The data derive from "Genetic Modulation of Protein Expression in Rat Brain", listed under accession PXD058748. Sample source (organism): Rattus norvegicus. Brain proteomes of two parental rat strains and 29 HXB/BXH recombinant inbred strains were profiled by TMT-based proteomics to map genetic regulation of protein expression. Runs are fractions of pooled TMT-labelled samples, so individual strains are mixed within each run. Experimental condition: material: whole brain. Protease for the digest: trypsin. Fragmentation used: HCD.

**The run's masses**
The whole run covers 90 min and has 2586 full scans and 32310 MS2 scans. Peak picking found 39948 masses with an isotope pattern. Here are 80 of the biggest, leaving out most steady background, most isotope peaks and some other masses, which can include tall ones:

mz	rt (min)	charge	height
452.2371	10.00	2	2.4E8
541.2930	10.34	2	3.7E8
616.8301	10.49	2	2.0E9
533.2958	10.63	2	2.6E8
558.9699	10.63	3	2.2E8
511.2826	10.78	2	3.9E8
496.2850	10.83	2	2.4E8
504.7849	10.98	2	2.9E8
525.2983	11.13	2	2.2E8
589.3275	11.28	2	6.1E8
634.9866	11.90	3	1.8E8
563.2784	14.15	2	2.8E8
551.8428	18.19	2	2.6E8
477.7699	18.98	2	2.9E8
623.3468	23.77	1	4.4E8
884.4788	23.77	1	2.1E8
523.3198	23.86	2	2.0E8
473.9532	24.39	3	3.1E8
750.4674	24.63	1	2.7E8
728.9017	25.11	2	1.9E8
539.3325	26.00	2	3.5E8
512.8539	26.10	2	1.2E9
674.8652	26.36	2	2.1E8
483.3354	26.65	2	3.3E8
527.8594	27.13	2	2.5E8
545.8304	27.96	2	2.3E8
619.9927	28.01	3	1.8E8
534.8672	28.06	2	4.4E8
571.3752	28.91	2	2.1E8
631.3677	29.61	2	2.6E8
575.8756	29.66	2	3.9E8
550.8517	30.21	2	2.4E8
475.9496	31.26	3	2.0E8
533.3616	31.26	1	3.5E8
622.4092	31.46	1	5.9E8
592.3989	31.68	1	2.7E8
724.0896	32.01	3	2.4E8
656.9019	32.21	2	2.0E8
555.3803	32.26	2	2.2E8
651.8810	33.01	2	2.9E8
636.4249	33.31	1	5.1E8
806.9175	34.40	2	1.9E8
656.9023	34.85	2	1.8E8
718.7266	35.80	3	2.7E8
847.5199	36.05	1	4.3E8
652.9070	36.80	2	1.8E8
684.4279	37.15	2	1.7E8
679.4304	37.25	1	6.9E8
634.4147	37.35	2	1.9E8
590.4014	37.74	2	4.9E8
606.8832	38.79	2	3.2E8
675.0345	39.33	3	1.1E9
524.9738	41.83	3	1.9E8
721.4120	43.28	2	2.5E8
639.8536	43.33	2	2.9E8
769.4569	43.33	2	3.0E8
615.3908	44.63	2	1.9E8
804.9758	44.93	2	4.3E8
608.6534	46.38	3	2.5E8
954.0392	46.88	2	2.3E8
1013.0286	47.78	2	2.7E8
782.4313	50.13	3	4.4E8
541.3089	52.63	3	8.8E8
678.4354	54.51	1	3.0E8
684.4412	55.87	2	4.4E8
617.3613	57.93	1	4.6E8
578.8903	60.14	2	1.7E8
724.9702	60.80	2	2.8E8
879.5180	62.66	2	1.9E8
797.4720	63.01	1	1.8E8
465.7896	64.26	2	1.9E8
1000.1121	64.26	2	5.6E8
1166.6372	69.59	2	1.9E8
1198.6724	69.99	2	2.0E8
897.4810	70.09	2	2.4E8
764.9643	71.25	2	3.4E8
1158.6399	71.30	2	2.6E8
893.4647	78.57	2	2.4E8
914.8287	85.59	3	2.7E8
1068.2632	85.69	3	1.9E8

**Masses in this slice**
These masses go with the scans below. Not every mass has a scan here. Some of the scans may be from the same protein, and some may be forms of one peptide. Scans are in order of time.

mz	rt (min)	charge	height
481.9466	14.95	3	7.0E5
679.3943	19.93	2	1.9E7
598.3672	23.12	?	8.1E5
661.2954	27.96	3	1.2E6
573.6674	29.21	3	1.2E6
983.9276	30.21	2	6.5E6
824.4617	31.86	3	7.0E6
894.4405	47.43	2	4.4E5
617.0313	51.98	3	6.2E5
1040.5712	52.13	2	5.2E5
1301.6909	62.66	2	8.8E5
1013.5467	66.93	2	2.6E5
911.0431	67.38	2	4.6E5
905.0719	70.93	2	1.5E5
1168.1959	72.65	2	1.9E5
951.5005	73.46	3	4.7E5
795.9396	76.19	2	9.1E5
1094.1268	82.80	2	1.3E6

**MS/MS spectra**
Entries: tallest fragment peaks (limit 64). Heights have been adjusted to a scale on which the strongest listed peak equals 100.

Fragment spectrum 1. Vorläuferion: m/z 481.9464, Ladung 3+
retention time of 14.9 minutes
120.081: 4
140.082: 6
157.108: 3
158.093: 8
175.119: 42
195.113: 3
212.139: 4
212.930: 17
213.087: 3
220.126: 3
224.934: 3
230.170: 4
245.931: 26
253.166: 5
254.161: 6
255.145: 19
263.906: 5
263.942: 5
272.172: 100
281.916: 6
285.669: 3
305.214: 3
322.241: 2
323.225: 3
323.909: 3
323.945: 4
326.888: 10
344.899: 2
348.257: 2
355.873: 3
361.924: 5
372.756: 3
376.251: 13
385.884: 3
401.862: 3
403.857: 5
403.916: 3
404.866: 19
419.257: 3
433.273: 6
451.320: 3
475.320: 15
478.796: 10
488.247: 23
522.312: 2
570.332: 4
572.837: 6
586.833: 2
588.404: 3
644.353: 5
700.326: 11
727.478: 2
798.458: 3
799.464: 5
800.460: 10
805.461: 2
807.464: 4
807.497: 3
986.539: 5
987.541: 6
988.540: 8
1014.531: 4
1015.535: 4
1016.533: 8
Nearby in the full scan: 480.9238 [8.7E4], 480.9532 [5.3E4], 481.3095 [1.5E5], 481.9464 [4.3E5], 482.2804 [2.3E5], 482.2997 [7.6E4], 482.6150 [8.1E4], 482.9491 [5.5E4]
Fragment ions: 175.12 is y(1), 272.17 is y(2), 488.25 is y(4), 700.33 is y(6), 376.25 is b(1), 475.32 is b(2), 588.40 is b(3), 372.76 is b(4)^2, 478.80 is b(6)^2, 522.31 is b(7)^2, 586.83 is b(8)^2, 157.11 is y(1)-H2O, 158.09 is y(1)-NH3, 254.16 is y(2)-H2O, 255.15 is y(2)-NH3, 727.48 is b(4)-NH3, 348.26 is a(1), 213.09 is internal-PD, 305.21 is tag ion
Match: (+304.21)-AVLRPDSEPR
Chance of being right: 99%
From: Cholecystokinin (Cck, P01355)

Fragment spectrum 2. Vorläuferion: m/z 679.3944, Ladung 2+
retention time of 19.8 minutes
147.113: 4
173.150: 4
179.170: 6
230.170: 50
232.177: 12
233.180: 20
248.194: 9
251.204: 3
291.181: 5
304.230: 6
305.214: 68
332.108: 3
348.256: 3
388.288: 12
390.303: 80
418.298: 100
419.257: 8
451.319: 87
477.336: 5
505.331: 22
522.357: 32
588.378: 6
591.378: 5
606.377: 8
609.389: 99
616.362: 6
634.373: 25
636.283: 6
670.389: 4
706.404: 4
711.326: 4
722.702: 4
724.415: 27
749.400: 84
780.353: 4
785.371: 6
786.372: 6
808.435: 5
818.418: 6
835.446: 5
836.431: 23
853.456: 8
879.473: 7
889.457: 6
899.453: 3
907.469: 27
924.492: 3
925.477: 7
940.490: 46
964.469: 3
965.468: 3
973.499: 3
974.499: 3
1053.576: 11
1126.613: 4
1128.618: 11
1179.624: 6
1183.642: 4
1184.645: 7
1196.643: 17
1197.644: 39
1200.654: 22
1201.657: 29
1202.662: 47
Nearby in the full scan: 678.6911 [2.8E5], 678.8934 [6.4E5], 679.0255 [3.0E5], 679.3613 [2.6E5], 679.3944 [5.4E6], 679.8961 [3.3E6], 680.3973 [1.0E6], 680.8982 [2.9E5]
Fragment ions: 451.32 is y(1), 522.36 is y(2), 609.39 is y(3), 724.42 is y(4), 853.46 is y(5), 940.49 is y(6), 418.30 is b(1), 505.33 is b(2), 634.37 is b(3), 749.40 is b(4), 836.43 is b(5), 907.47 is b(6), 591.38 is y(3)-H2O, 706.40 is y(4)-H2O, 835.45 is y(5)-H2O, 616.36 is b(3)-H2O, 818.42 is b(5)-H2O, 889.46 is b(6)-H2O, 390.30 is a(1), 477.34 is a(2), 606.38 is a(3), 808.44 is a(5), 879.47 is a(6), 670.39 is precursor-H2O^2, 332.11 is internal-SED, 305.21 is tag ion
Match: (+304.21)-ISEDSAK(+304.21)
Chance of being right: 70%
Lower-ranked matches: (+304.21)-LSEDSAK(+304.21) 30%
These differ only by I and L, which have the same mass.
From: Dmx-like 2 (Dmxl2, F1M3W5)

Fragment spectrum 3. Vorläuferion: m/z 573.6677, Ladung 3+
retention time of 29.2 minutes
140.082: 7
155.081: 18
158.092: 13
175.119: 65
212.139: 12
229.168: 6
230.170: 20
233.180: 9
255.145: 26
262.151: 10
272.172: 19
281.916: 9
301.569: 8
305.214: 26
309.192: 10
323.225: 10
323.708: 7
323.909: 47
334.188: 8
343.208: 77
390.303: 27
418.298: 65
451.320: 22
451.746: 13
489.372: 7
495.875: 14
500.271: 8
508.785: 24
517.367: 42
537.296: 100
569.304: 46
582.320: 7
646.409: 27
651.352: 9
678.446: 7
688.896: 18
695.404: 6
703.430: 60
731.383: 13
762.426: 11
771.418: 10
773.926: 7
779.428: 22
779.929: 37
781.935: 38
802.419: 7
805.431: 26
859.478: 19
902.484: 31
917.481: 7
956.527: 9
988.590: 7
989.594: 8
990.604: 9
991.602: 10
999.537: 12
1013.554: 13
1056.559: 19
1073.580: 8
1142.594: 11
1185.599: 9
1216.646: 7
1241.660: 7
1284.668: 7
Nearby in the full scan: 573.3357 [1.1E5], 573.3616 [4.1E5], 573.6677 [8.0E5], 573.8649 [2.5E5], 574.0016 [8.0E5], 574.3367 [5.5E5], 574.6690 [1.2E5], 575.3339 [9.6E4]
Fragment ions: 175.12 is y(1), 272.17 is y(2), 343.21 is y(3), 569.30 is y(5), 508.79 is y(9)^2, 1073.58 is y(10), 537.30 is y(10)^2, 651.35 is y(12)^2, 418.30 is b(1), 517.37 is b(2), 646.41 is b(3), 703.43 is b(4), 688.90 is b(10)^2, 158.09 is y(1)-NH3, 255.15 is y(2)-NH3, 805.43 is y(7)-NH3, 902.48 is y(8)-NH3, 451.75 is y(8)-NH3^2, 999.54 is y(9)-NH3, 500.27 is y(9)-NH3^2, 1056.56 is y(10)-NH3, 1185.60 is y(11)-NH3, 1284.67 is y(12)-NH3, 390.30 is a(1), 489.37 is a(2), 155.08 is internal-GP, 305.21 is tag ion
Match: (+304.21)-LVEGPPPRPEAPR
Chance of being right: 99%
From: Large ribosomal subunit protein uL22m (Mrpl22, P0C2C0)

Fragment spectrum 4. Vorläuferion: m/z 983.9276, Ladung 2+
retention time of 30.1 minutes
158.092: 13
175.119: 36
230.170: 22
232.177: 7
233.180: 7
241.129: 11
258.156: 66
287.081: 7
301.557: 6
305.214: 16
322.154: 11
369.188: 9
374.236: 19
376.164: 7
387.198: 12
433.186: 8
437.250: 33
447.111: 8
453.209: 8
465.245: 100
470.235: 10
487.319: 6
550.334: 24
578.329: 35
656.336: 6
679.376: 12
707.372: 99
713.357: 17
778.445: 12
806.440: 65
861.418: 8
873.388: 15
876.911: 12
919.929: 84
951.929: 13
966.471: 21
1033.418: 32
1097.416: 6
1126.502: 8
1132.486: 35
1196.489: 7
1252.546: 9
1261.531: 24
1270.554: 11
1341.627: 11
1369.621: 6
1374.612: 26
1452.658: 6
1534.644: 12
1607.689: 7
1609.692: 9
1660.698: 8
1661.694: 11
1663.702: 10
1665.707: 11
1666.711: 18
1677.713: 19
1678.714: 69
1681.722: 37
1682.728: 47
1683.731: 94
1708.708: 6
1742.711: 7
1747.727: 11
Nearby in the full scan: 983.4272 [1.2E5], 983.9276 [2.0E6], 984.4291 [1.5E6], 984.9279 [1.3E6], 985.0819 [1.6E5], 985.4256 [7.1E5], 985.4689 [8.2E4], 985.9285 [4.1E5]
Fragment ions: 175.12 is y(1), 322.15 is y(2), 465.25 is b(1), 578.33 is b(2), 707.37 is b(3), 806.44 is b(4), 966.47 is b(5), 1126.50 is b(6), 1270.55 is b(8), 1369.62 is b(9), 158.09 is y(1)-NH3, 258.16 is y(2)-CH4SO, 387.20 is y(3)-CH4SO, 433.19 is y(3)-H2O, 1097.42 is y(9)-CH4SO, 1196.49 is y(10)-CH4SO, 1252.55 is b(8)-H2O, 1452.66 is b(10)-CH4SO, 437.25 is a(1), 550.33 is a(2), 679.38 is a(3), 778.45 is a(4), 1341.63 is a(9), 951.93 is precursor-CH4SO^2, 305.21 is tag ion
Match: (+304.21)-C(+57.02)IEVC(+57.02)C(+57.02)GSVM(+15.99)EM(+15.99)R
Chance of being right: 99%
From: Sodium/potassium-transporting ATPase subunit alpha-1 (Atp1a1, P06685)

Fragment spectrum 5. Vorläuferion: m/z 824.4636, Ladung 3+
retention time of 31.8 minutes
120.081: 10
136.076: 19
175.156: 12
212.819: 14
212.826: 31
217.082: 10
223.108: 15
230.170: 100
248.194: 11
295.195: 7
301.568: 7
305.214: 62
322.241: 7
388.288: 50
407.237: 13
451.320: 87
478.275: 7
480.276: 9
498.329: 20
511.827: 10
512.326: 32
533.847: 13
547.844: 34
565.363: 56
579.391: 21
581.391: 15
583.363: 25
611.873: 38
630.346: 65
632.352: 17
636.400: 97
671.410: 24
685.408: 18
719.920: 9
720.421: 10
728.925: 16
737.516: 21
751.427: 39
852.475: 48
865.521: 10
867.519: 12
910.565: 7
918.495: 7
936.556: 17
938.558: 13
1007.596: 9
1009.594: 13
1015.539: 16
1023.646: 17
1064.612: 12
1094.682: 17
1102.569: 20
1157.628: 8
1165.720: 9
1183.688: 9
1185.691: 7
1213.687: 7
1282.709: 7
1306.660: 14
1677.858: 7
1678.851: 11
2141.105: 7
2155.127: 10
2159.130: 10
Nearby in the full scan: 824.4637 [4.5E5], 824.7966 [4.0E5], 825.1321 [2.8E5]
Fragment ions: 451.32 is y(1), 565.36 is y(2), 636.40 is y(3), 751.43 is y(4), 852.48 is y(5), 1015.54 is y(6), 1102.57 is y(7), 1306.66 is y(9), 737.52 is b(1), 1023.65 is b(4), 512.33 is b(4)^2, 1094.68 is b(5), 547.84 is b(5)^2, 1165.72 is b(6), 583.36 is b(6)^2, 611.87 is b(7)^2, 685.41 is b(8)^2, 728.93 is b(9)^2, 918.50 is b(12)^2, 719.92 is b(9)-H2O^2, 217.08 is internal-TD, 120.08 is imm(F), 136.08 is imm(Y), 305.21 is tag ion, 720.42 is b(9)-H2O^2 M+1
Match: (+304.21)-K(+304.21)TGQAAGFSYTDANK(+304.21)
Chance of being right: 99%
From: Cytochrome c, somatic (Cycs, P62898)

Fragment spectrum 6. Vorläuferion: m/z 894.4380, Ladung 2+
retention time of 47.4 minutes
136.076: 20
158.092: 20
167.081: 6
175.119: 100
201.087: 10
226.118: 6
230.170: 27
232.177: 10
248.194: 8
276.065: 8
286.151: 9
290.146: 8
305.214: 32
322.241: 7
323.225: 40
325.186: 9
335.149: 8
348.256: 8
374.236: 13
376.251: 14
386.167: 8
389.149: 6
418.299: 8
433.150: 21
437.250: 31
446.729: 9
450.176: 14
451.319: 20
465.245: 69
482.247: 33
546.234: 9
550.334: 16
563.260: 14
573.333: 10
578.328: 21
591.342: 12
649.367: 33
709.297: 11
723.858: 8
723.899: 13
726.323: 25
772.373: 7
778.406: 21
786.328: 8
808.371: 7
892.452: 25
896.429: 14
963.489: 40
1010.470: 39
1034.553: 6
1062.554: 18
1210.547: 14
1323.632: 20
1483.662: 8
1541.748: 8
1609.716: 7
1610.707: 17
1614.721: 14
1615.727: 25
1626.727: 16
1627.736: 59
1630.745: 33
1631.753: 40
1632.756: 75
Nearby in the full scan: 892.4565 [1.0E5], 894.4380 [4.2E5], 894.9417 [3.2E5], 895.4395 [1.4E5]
Fragment ions: 175.12 is y(1), 290.15 is y(2), 450.18 is y(3), 563.26 is y(4), 726.32 is y(5), 896.43 is y(7), 1010.47 is y(8), 1210.55 is y(10), 1323.63 is y(11), 465.25 is b(1), 578.33 is b(2), 649.37 is b(3), 778.41 is b(4), 892.45 is b(5), 963.49 is b(6), 1062.55 is b(7), 158.09 is y(1)-NH3, 433.15 is y(3)-NH3, 546.23 is y(4)-NH3, 709.30 is y(5)-NH3, 808.37 is y(6)-NH3, 437.25 is a(1), 550.33 is a(2), 201.09 is internal-AE, 276.07 is internal-C(+57.02)D, 386.17 is internal-AENA, 389.15 is internal-LC(+57.02)D, 136.08 is imm(Y), 305.21 is tag ion
Match: (+304.21)-C(+57.02)LAENAVYLC(+57.02)DR
Chance of being right: 99%
From: ubiquitinyl hydrolase 1 (Usp9x, A0A0G2K2C7)

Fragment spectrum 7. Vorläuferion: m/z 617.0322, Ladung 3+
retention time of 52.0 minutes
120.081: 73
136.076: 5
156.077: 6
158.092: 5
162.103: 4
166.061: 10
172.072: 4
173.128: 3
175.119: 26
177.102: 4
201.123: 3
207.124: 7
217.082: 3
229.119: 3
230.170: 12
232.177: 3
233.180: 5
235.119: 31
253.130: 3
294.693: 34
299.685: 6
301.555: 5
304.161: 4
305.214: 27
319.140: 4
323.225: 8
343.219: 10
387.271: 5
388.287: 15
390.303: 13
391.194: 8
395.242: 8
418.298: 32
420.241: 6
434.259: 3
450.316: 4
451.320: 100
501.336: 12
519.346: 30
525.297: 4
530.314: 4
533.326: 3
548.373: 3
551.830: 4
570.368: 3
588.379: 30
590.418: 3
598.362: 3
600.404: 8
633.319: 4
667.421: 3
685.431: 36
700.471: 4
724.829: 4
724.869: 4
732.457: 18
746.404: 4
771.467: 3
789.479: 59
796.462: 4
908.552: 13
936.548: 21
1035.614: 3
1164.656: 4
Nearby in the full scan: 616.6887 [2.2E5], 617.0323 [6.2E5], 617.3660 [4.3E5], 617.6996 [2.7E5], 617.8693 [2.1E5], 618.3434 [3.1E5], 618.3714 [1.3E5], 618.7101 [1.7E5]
Fragment ions: 451.32 is y(1), 588.38 is y(2), 294.69 is y(2)^2, 685.43 is y(3), 343.22 is y(3)^2, 418.30 is b(1), 519.35 is b(2), 732.46 is b(4), 789.48 is b(5), 936.55 is b(6), 1035.61 is b(7), 1164.66 is b(8), 570.37 is y(2)-H2O, 667.42 is y(3)-H2O, 796.46 is y(4)-H2O, 501.34 is b(2)-H2O, 600.40 is b(3)-H2O, 771.47 is b(5)-H2O, 390.30 is a(1), 590.42 is a(3), 908.55 is a(6), 172.07 is internal-NG, 173.13 is internal-TV-CO, 201.12 is internal-TV, 207.12 is internal-PH-CO, 229.12 is internal-VE, 235.12 is internal-PH, 319.14 is internal-NGF, 120.08 is imm(F), 305.21 is tag ion
Match: (+304.21)-LTVNGFVEPHK(+304.21)
Chance of being right: 99%
From: Importin N-terminal domain-containing protein (Ipo11, A0ABK0LEZ4)

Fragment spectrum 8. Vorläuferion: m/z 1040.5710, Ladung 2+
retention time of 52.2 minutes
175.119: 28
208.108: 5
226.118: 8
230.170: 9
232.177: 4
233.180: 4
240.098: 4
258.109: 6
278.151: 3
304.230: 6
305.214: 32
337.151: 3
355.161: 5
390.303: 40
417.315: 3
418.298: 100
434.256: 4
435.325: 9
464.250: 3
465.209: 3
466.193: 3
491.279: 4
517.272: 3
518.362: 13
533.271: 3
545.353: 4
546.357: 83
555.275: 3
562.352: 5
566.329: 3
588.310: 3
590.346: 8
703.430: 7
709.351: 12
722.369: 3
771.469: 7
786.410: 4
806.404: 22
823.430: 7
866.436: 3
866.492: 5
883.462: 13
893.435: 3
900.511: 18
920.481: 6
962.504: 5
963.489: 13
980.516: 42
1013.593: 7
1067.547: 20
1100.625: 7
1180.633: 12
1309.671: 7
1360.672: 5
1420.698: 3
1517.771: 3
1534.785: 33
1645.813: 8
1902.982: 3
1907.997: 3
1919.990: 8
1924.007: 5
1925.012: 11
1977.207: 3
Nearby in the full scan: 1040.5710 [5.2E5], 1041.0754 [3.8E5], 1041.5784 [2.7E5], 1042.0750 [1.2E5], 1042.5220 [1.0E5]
Fragment ions: 175.12 is y(1), 517.27 is y(4), 588.31 is y(5), 786.41 is y(7), 883.46 is y(8), 980.52 is y(9), 1067.55 is y(10), 1180.63 is y(11), 1309.67 is y(12), 1534.79 is y(14), 418.30 is b(1), 546.36 is b(2), 771.47 is b(4), 900.51 is b(5), 1013.59 is b(6), 1100.63 is b(7), 866.44 is y(8)-NH3, 962.50 is y(9)-H2O, 963.49 is y(9)-NH3, 1420.70 is y(13)-NH3, 1517.77 is y(14)-NH3, 1645.81 is y(15)-NH3, 390.30 is a(1), 518.36 is a(2), 226.12 is internal-QP, 240.10 is internal-QE-H2O, 258.11 is internal-QE, 337.15 is internal-PQE-H2O, 355.16 is internal-PQE, 464.25 is internal-PPPTA, 555.28 is internal-PQEIS, 305.21 is tag ion
Match: (+304.21)-LQPQEISPPPTANLDR
Chance of being right: 99%
From: Focal adhesion kinase 1 (Ptk2, O35346)

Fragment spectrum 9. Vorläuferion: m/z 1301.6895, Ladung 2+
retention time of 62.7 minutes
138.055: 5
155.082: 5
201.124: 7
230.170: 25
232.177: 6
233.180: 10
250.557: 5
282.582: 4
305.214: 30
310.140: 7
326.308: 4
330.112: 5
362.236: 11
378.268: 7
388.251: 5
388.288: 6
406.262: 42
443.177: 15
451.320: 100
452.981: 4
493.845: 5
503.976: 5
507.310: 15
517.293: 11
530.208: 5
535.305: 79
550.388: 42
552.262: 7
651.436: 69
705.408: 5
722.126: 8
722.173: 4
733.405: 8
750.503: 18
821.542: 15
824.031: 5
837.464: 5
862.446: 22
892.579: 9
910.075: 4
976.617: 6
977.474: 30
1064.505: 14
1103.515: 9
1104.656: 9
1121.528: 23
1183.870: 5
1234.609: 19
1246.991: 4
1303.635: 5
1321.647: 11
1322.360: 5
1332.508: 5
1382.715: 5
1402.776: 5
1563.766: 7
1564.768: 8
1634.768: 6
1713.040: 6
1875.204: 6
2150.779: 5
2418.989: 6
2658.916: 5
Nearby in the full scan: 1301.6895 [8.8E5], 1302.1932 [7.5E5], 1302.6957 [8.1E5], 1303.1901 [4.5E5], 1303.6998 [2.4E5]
Fragment ions: 451.32 is y(1), 550.39 is y(2), 651.44 is y(3), 750.50 is y(4), 821.54 is y(5), 892.58 is y(6), 406.26 is b(1), 535.31 is b(2), 733.41 is b(4), 862.45 is b(5), 977.47 is b(6), 1064.51 is b(7), 1121.53 is b(8), 1234.61 is b(9), 1321.65 is b(10), 1563.77 is b(12), 1104.66 is y(8)-CH4SO, 517.29 is b(2)-H2O, 1103.52 is b(8)-H2O, 1303.64 is b(10)-H2O, 378.27 is a(1), 507.31 is a(2), 705.41 is a(4), 201.12 is internal-IS, 443.18 is internal-PTED, 530.21 is internal-PTEDS, 305.21 is tag ion, 1564.77 is b(12) M+1
Match: (+304.21)-TEPTEDSGISLEM(+15.99)AAVTVK(+304.21)
Chance of being right: 99%
From: General transcription factor II-I (Gtf2i, Q5U2Y1)

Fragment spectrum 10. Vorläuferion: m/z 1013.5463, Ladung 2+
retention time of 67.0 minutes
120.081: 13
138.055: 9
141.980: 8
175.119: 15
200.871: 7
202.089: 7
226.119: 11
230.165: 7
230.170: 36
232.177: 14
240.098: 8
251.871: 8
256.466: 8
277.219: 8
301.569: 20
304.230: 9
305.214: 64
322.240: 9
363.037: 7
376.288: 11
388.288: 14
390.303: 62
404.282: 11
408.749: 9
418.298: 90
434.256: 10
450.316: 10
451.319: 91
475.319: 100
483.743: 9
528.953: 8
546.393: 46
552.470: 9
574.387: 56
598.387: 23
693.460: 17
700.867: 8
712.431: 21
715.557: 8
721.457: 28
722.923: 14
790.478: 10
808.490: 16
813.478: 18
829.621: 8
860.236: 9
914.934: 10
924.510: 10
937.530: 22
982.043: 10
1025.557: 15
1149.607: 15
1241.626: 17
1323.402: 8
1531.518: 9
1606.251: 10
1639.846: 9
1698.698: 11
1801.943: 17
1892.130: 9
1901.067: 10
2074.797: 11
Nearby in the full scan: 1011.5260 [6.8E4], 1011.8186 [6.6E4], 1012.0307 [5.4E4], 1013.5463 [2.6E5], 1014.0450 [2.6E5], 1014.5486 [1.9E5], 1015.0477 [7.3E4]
Fragment ions: 451.32 is y(1), 598.39 is y(2), 712.43 is y(3), 813.48 is y(4), 418.30 is b(1), 475.32 is b(2), 574.39 is b(3), 721.46 is b(4), 808.49 is b(5), 937.53 is b(6), 924.51 is y(5)-H2O, 1025.56 is y(6)-CH4SO, 1241.63 is y(8)-CH4SO, 790.48 is b(5)-H2O, 1149.61 is b(8)-CH4SO, 390.30 is a(1), 546.39 is a(3), 693.46 is a(4), 120.08 is imm(F), 305.21 is tag ion
Match: (+304.21)-LGVFSEM(+15.99)ETNFK(+304.21)
Chance of being right: 99%
From: Fibroblast growth factor (Acidic) intracellular binding protein, isoform CRA_d (Fibp, A6HZ60)

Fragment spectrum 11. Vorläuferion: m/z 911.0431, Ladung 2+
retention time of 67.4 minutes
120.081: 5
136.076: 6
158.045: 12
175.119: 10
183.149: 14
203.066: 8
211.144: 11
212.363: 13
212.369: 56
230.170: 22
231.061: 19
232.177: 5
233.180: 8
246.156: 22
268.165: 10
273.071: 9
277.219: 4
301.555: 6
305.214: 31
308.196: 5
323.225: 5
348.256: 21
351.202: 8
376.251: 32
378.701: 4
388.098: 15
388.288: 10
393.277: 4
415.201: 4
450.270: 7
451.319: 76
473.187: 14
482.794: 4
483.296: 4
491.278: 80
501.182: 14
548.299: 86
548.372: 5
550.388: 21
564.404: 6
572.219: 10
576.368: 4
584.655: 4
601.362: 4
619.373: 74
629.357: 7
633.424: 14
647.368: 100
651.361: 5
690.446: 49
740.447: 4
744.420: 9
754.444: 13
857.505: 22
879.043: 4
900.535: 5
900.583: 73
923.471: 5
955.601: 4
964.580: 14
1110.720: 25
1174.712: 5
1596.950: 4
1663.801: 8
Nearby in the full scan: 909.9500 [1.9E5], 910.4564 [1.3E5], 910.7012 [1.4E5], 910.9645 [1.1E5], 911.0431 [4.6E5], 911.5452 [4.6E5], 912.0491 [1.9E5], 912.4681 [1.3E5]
Fragment ions: 451.32 is y(1), 550.39 is y(2), 754.44 is y(4), 964.58 is y(6), 482.79 is y(6)^2, 1174.71 is y(8), 376.25 is b(1), 491.28 is b(2), 548.30 is b(3), 647.37 is b(4), 744.42 is b(5), 857.51 is b(6), 633.42 is y(3)-CH4SO, 690.45 is y(4)-CH4SO, 900.58 is y(6)-CH4SO, 1110.72 is y(8)-CH4SO, 629.36 is b(4)-H2O, 348.26 is a(1), 619.37 is a(4), 879.04 is precursor-CH4SO^2, 183.15 is internal-PL-CO, 211.14 is internal-PL, 268.17 is internal-PIG, 308.20 is internal-PLP, 415.20 is internal-PIGM(+15.99), 305.21 is tag ion, 483.30 is y(6)^2 M+1
Match: (+304.21)-ADGVPLPIGM(+15.99)VK(+304.21)
Chance of being right: 99%
From: Intercellular adhesion molecule 1 (Icam1, Q00238)

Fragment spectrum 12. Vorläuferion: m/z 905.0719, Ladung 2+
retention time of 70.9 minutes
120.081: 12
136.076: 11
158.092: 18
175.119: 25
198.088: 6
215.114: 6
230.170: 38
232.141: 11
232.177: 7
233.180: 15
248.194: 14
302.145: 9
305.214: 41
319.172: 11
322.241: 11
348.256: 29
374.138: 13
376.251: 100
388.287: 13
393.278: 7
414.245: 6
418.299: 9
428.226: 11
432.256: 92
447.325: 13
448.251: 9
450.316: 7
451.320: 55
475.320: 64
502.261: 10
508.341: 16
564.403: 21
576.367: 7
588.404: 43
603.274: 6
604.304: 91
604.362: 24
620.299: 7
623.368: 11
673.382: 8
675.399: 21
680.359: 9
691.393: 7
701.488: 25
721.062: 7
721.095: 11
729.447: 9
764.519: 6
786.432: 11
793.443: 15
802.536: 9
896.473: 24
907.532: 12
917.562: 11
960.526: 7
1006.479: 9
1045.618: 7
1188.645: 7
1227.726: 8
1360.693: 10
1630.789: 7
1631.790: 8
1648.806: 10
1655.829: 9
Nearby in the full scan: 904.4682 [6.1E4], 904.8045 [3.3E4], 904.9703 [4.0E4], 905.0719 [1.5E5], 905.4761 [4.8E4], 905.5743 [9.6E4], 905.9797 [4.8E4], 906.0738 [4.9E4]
Fragment ions: 451.32 is y(1), 564.40 is y(2), 764.52 is y(4), 376.25 is b(1), 475.32 is b(2), 588.40 is b(3), 701.49 is b(4), 802.54 is b(5), 917.56 is b(6), 1045.62 is b(7), 1227.73 is b(9)-H2O, 348.26 is a(1), 447.33 is a(2), 305.21 is tag ion
Match: (+304.21)-AVLITDQSILK(+304.21)
Chance of being right: 99%
From: Rab proteins geranylgeranyltransferase component A (Chml, A0A8I6AAJ7)

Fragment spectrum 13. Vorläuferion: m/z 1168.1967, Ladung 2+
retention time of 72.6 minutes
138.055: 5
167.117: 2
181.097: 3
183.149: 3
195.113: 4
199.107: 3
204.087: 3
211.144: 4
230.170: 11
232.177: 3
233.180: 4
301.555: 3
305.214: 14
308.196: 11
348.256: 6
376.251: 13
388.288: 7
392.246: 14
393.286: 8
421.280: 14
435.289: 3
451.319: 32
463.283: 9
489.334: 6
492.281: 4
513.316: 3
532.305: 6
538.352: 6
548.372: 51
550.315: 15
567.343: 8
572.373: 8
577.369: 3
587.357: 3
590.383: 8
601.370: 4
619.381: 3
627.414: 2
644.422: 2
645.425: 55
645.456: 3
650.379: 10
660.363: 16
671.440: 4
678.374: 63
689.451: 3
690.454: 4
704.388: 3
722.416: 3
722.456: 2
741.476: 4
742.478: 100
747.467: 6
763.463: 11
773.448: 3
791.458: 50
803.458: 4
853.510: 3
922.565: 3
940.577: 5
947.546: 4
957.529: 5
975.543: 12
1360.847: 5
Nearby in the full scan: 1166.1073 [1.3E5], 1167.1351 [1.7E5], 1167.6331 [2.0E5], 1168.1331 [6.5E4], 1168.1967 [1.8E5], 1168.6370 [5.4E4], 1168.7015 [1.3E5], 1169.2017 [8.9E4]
Fragment ions: 451.32 is y(1), 548.37 is y(2), 645.43 is y(3), 742.48 is y(4), 940.58 is y(6), 1360.85 is y(10), 392.25 is b(1), 463.28 is b(2), 550.32 is b(3), 678.37 is b(4), 791.46 is b(5), 975.54 is b(7), 627.41 is y(3)-H2O, 922.57 is y(6)-H2O, 532.31 is b(3)-H2O, 660.36 is b(4)-H2O, 773.45 is b(5)-H2O, 957.53 is b(7)-H2O, 435.29 is a(2), 650.38 is a(4), 763.46 is a(5), 947.55 is a(7), 167.12 is internal-PP-CO, 181.10 is internal-PT-H2O, 183.15 is internal-LP-CO, 195.11 is internal-PP, 199.11 is internal-PT, 211.14 is internal-LP, 308.20 is internal-PPL, 421.28 is internal-PPLL, 492.28 is internal-PSPPL, 619.38 is internal-PPLLPT, 305.21 is tag ion
Match: (+304.21)-SASQLPSPPLLPTPPPK(+304.21)
Chance of being right: 99%
From: Phosphatase and actin regulator 3 (Phactr3, Q6RFY2)

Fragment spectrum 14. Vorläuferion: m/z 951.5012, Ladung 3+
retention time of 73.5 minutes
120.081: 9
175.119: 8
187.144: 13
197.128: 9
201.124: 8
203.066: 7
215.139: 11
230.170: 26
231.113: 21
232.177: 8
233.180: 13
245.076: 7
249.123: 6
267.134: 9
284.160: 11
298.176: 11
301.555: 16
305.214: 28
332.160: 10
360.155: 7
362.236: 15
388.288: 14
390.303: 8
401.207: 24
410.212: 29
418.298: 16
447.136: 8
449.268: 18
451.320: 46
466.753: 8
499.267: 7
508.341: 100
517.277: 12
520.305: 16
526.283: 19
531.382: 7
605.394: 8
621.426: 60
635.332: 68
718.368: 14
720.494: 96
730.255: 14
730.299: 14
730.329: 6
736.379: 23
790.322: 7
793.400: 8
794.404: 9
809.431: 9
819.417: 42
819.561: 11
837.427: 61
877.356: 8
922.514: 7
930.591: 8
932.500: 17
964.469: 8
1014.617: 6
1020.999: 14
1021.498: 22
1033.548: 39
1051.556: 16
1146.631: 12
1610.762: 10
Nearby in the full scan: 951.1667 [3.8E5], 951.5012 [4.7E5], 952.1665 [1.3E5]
Fragment ions: 451.32 is y(1), 508.34 is y(2), 621.43 is y(3), 720.49 is y(4), 819.56 is y(5), 362.24 is b(1), 449.27 is b(2), 520.31 is b(3), 635.33 is b(4), 736.38 is b(5), 837.43 is b(6), 1051.56 is b(8), 1610.76 is b(13), 930.59 is y(6)-H2O, 718.37 is b(5)-H2O, 819.42 is b(6)-H2O, 932.50 is b(7)-H2O, 1033.55 is b(8)-H2O, 1146.63 is b(9)-H2O, 809.43 is a(6), 187.14 is internal-TI-CO, 197.13 is internal-TI-H2O, 201.12 is internal-IS, 203.07 is internal-SD, 215.14 is internal-TI, 245.08 is internal-DE, 447.14 is internal-SDED, 120.08 is imm(F), 305.21 is tag ion
Match: (+304.21)-GSADTTITISDEDFM(+15.99)EVVLGK(+304.21)
Chance of being right: 90%
From: Peroxisomal multifunctional enzyme type 2 (Hsd17b4, P97852)

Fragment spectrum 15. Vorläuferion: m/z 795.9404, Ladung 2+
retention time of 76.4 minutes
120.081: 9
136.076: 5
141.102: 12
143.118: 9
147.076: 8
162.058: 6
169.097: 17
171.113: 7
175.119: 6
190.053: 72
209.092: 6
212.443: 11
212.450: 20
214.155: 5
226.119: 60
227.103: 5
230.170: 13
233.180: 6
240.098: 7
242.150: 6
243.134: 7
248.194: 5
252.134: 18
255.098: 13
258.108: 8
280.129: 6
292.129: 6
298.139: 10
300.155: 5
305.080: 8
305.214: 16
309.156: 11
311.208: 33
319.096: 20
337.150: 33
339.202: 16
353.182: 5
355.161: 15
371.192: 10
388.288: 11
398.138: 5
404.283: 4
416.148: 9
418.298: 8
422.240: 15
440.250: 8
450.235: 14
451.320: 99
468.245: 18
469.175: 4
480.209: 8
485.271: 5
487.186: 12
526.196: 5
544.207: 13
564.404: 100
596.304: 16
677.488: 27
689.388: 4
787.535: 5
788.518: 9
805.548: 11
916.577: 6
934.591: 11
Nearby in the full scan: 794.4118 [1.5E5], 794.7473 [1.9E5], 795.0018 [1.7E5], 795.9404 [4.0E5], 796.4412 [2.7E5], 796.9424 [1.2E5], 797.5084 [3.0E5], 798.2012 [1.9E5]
Fragment ions: 451.32 is y(1), 564.40 is y(2), 677.49 is y(3), 805.55 is y(4), 934.59 is y(5), 190.05 is b(1), 319.10 is b(2), 416.15 is b(3), 487.19 is b(4), 544.21 is b(5), 787.54 is y(4)-H2O, 788.52 is y(4)-NH3, 916.58 is y(5)-H2O, 255.10 is b(2)-CH4SO, 398.14 is b(3)-H2O, 469.18 is b(4)-H2O, 480.21 is b(5)-CH4SO, 526.20 is b(5)-H2O, 162.06 is a(1), 141.10 is internal-PA-CO, 143.12 is internal-GL-CO, 169.10 is internal-PA, 171.11 is internal-GL, 209.09 is internal-EP-H2O, 214.16 is internal-QI-CO, 226.12 is internal-PAG, 227.10 is internal-EP, 240.10 is internal-EQ-H2O, 242.15 is internal-QI, 243.13 is internal-LE, 258.11 is internal-EQ, 280.13 is internal-EPA-H2O, 298.14 is internal-EPA, 300.16 is internal-GLE, 339.20 is internal-PAGL, 353.18 is internal-LEQ-H2O, 355.16 is internal-EPAG, 371.19 is internal-LEQ, 468.25 is internal-PAGLE, 596.30 is internal-PAGLEQ, 305.21 is tag ion
Match: (+42.01)-M(+15.99)EPAGLEQILK(+304.21)
Chance of being right: 99%
From: Importin 4 (Predicted), isoform CRA_b (Ipo4, A6KH24)

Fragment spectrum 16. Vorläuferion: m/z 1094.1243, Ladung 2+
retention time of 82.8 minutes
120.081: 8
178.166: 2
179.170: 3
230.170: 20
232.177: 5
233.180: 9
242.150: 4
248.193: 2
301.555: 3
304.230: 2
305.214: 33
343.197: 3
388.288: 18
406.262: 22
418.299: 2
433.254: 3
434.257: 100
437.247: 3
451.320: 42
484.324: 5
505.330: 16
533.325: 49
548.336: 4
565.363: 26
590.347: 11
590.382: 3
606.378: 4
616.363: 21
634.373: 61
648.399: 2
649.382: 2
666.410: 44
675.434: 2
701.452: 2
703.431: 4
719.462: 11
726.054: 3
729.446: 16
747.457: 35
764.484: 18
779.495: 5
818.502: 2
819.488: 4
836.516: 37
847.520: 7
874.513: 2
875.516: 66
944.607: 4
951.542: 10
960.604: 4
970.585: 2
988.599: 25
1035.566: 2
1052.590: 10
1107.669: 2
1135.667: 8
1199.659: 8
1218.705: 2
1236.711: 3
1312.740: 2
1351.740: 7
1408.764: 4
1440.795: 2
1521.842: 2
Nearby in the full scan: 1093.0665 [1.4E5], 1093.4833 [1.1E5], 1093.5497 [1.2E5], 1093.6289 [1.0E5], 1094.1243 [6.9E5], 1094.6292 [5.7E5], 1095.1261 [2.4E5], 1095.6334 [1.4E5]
Fragment ions: 451.32 is y(1), 565.36 is y(2), 666.41 is y(3), 779.50 is y(4), 836.52 is y(5), 951.54 is y(6), 1052.59 is y(7), 1199.66 is y(8), 1312.74 is y(9), 1440.80 is y(10), 434.26 is b(1), 533.33 is b(2), 634.37 is b(3), 747.46 is b(4), 875.52 is b(5), 988.60 is b(6), 1135.67 is b(7), 1236.71 is b(8), 1351.74 is b(9), 1408.76 is b(10), 1521.84 is b(11), 548.34 is y(2)-NH3, 648.40 is y(3)-H2O, 649.38 is y(3)-NH3, 818.50 is y(5)-H2O, 819.49 is y(5)-NH3, 1035.57 is y(7)-NH3, 616.36 is b(3)-H2O, 729.45 is b(4)-H2O, 970.59 is b(6)-H2O, 1218.71 is b(8)-H2O, 406.26 is a(1), 505.33 is a(2), 606.38 is a(3), 719.46 is a(4), 847.52 is a(5), 960.60 is a(6), 1107.67 is a(7), 242.15 is internal-LQ, 343.20 is internal-TLQ, 120.08 is imm(F), 305.21 is tag ion
Match: (+304.21)-EVTLQLFTDGITNK(+304.21)
Chance of being right: 99%
From: ethanolamine kinase (Etnk1, A6IMX1)

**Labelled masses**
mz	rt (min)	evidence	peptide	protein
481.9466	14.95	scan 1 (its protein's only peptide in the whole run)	(+304.21)-AVLRPDSEPR	Cck (rests on one peptide)
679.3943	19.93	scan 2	(+304.21)-ISEDSAK(+304.21) (I or L uncertain)	Dmxl2
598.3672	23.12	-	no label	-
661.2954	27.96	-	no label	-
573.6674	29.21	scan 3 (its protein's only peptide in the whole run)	(+304.21)-LVEGPPPRPEAPR	Mrpl22 (rests on one peptide)
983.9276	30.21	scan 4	(+304.21)-C(+57.02)IEVC(+57.02)C(+57.02)GSVM(+15.99)EM(+15.99)R	Atp1a1
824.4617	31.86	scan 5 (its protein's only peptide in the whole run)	(+304.21)-K(+304.21)TGQAAGFSYTDANK(+304.21)	Cycs (rests on one peptide)
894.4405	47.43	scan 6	(+304.21)-C(+57.02)LAENAVYLC(+57.02)DR	Usp9x
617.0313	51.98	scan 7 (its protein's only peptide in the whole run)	(+304.21)-LTVNGFVEPHK(+304.21)	Ipo11 (rests on one peptide)
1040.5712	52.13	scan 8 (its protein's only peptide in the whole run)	(+304.21)-LQPQEISPPPTANLDR	Ptk2 (rests on one peptide)
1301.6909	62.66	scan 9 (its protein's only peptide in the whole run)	(+304.21)-TEPTEDSGISLEM(+15.99)AAVTVK(+304.21)	Gtf2i (rests on one peptide)
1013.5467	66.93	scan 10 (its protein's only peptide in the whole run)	(+304.21)-LGVFSEM(+15.99)ETNFK(+304.21)	Fibp (rests on one peptide)
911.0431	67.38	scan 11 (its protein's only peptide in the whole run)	(+304.21)-ADGVPLPIGM(+15.99)VK(+304.21)	Icam1 (rests on one peptide)
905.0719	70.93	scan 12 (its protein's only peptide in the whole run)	(+304.21)-AVLITDQSILK(+304.21)	Chml (rests on one peptide)
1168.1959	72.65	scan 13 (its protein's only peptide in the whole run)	(+304.21)-SASQLPSPPLLPTPPPK(+304.21)	Phactr3 (rests on one peptide)
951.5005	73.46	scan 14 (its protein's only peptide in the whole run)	(+304.21)-GSADTTITISDEDFM(+15.99)EVVLGK(+304.21)	Hsd17b4 (rests on one peptide)
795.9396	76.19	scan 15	(+42.01)-M(+15.99)EPAGLEQILK(+304.21)	Ipo4
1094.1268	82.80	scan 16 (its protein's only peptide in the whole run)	(+304.21)-EVTLQLFTDGITNK(+304.21)	Etnk1 (rests on one peptide)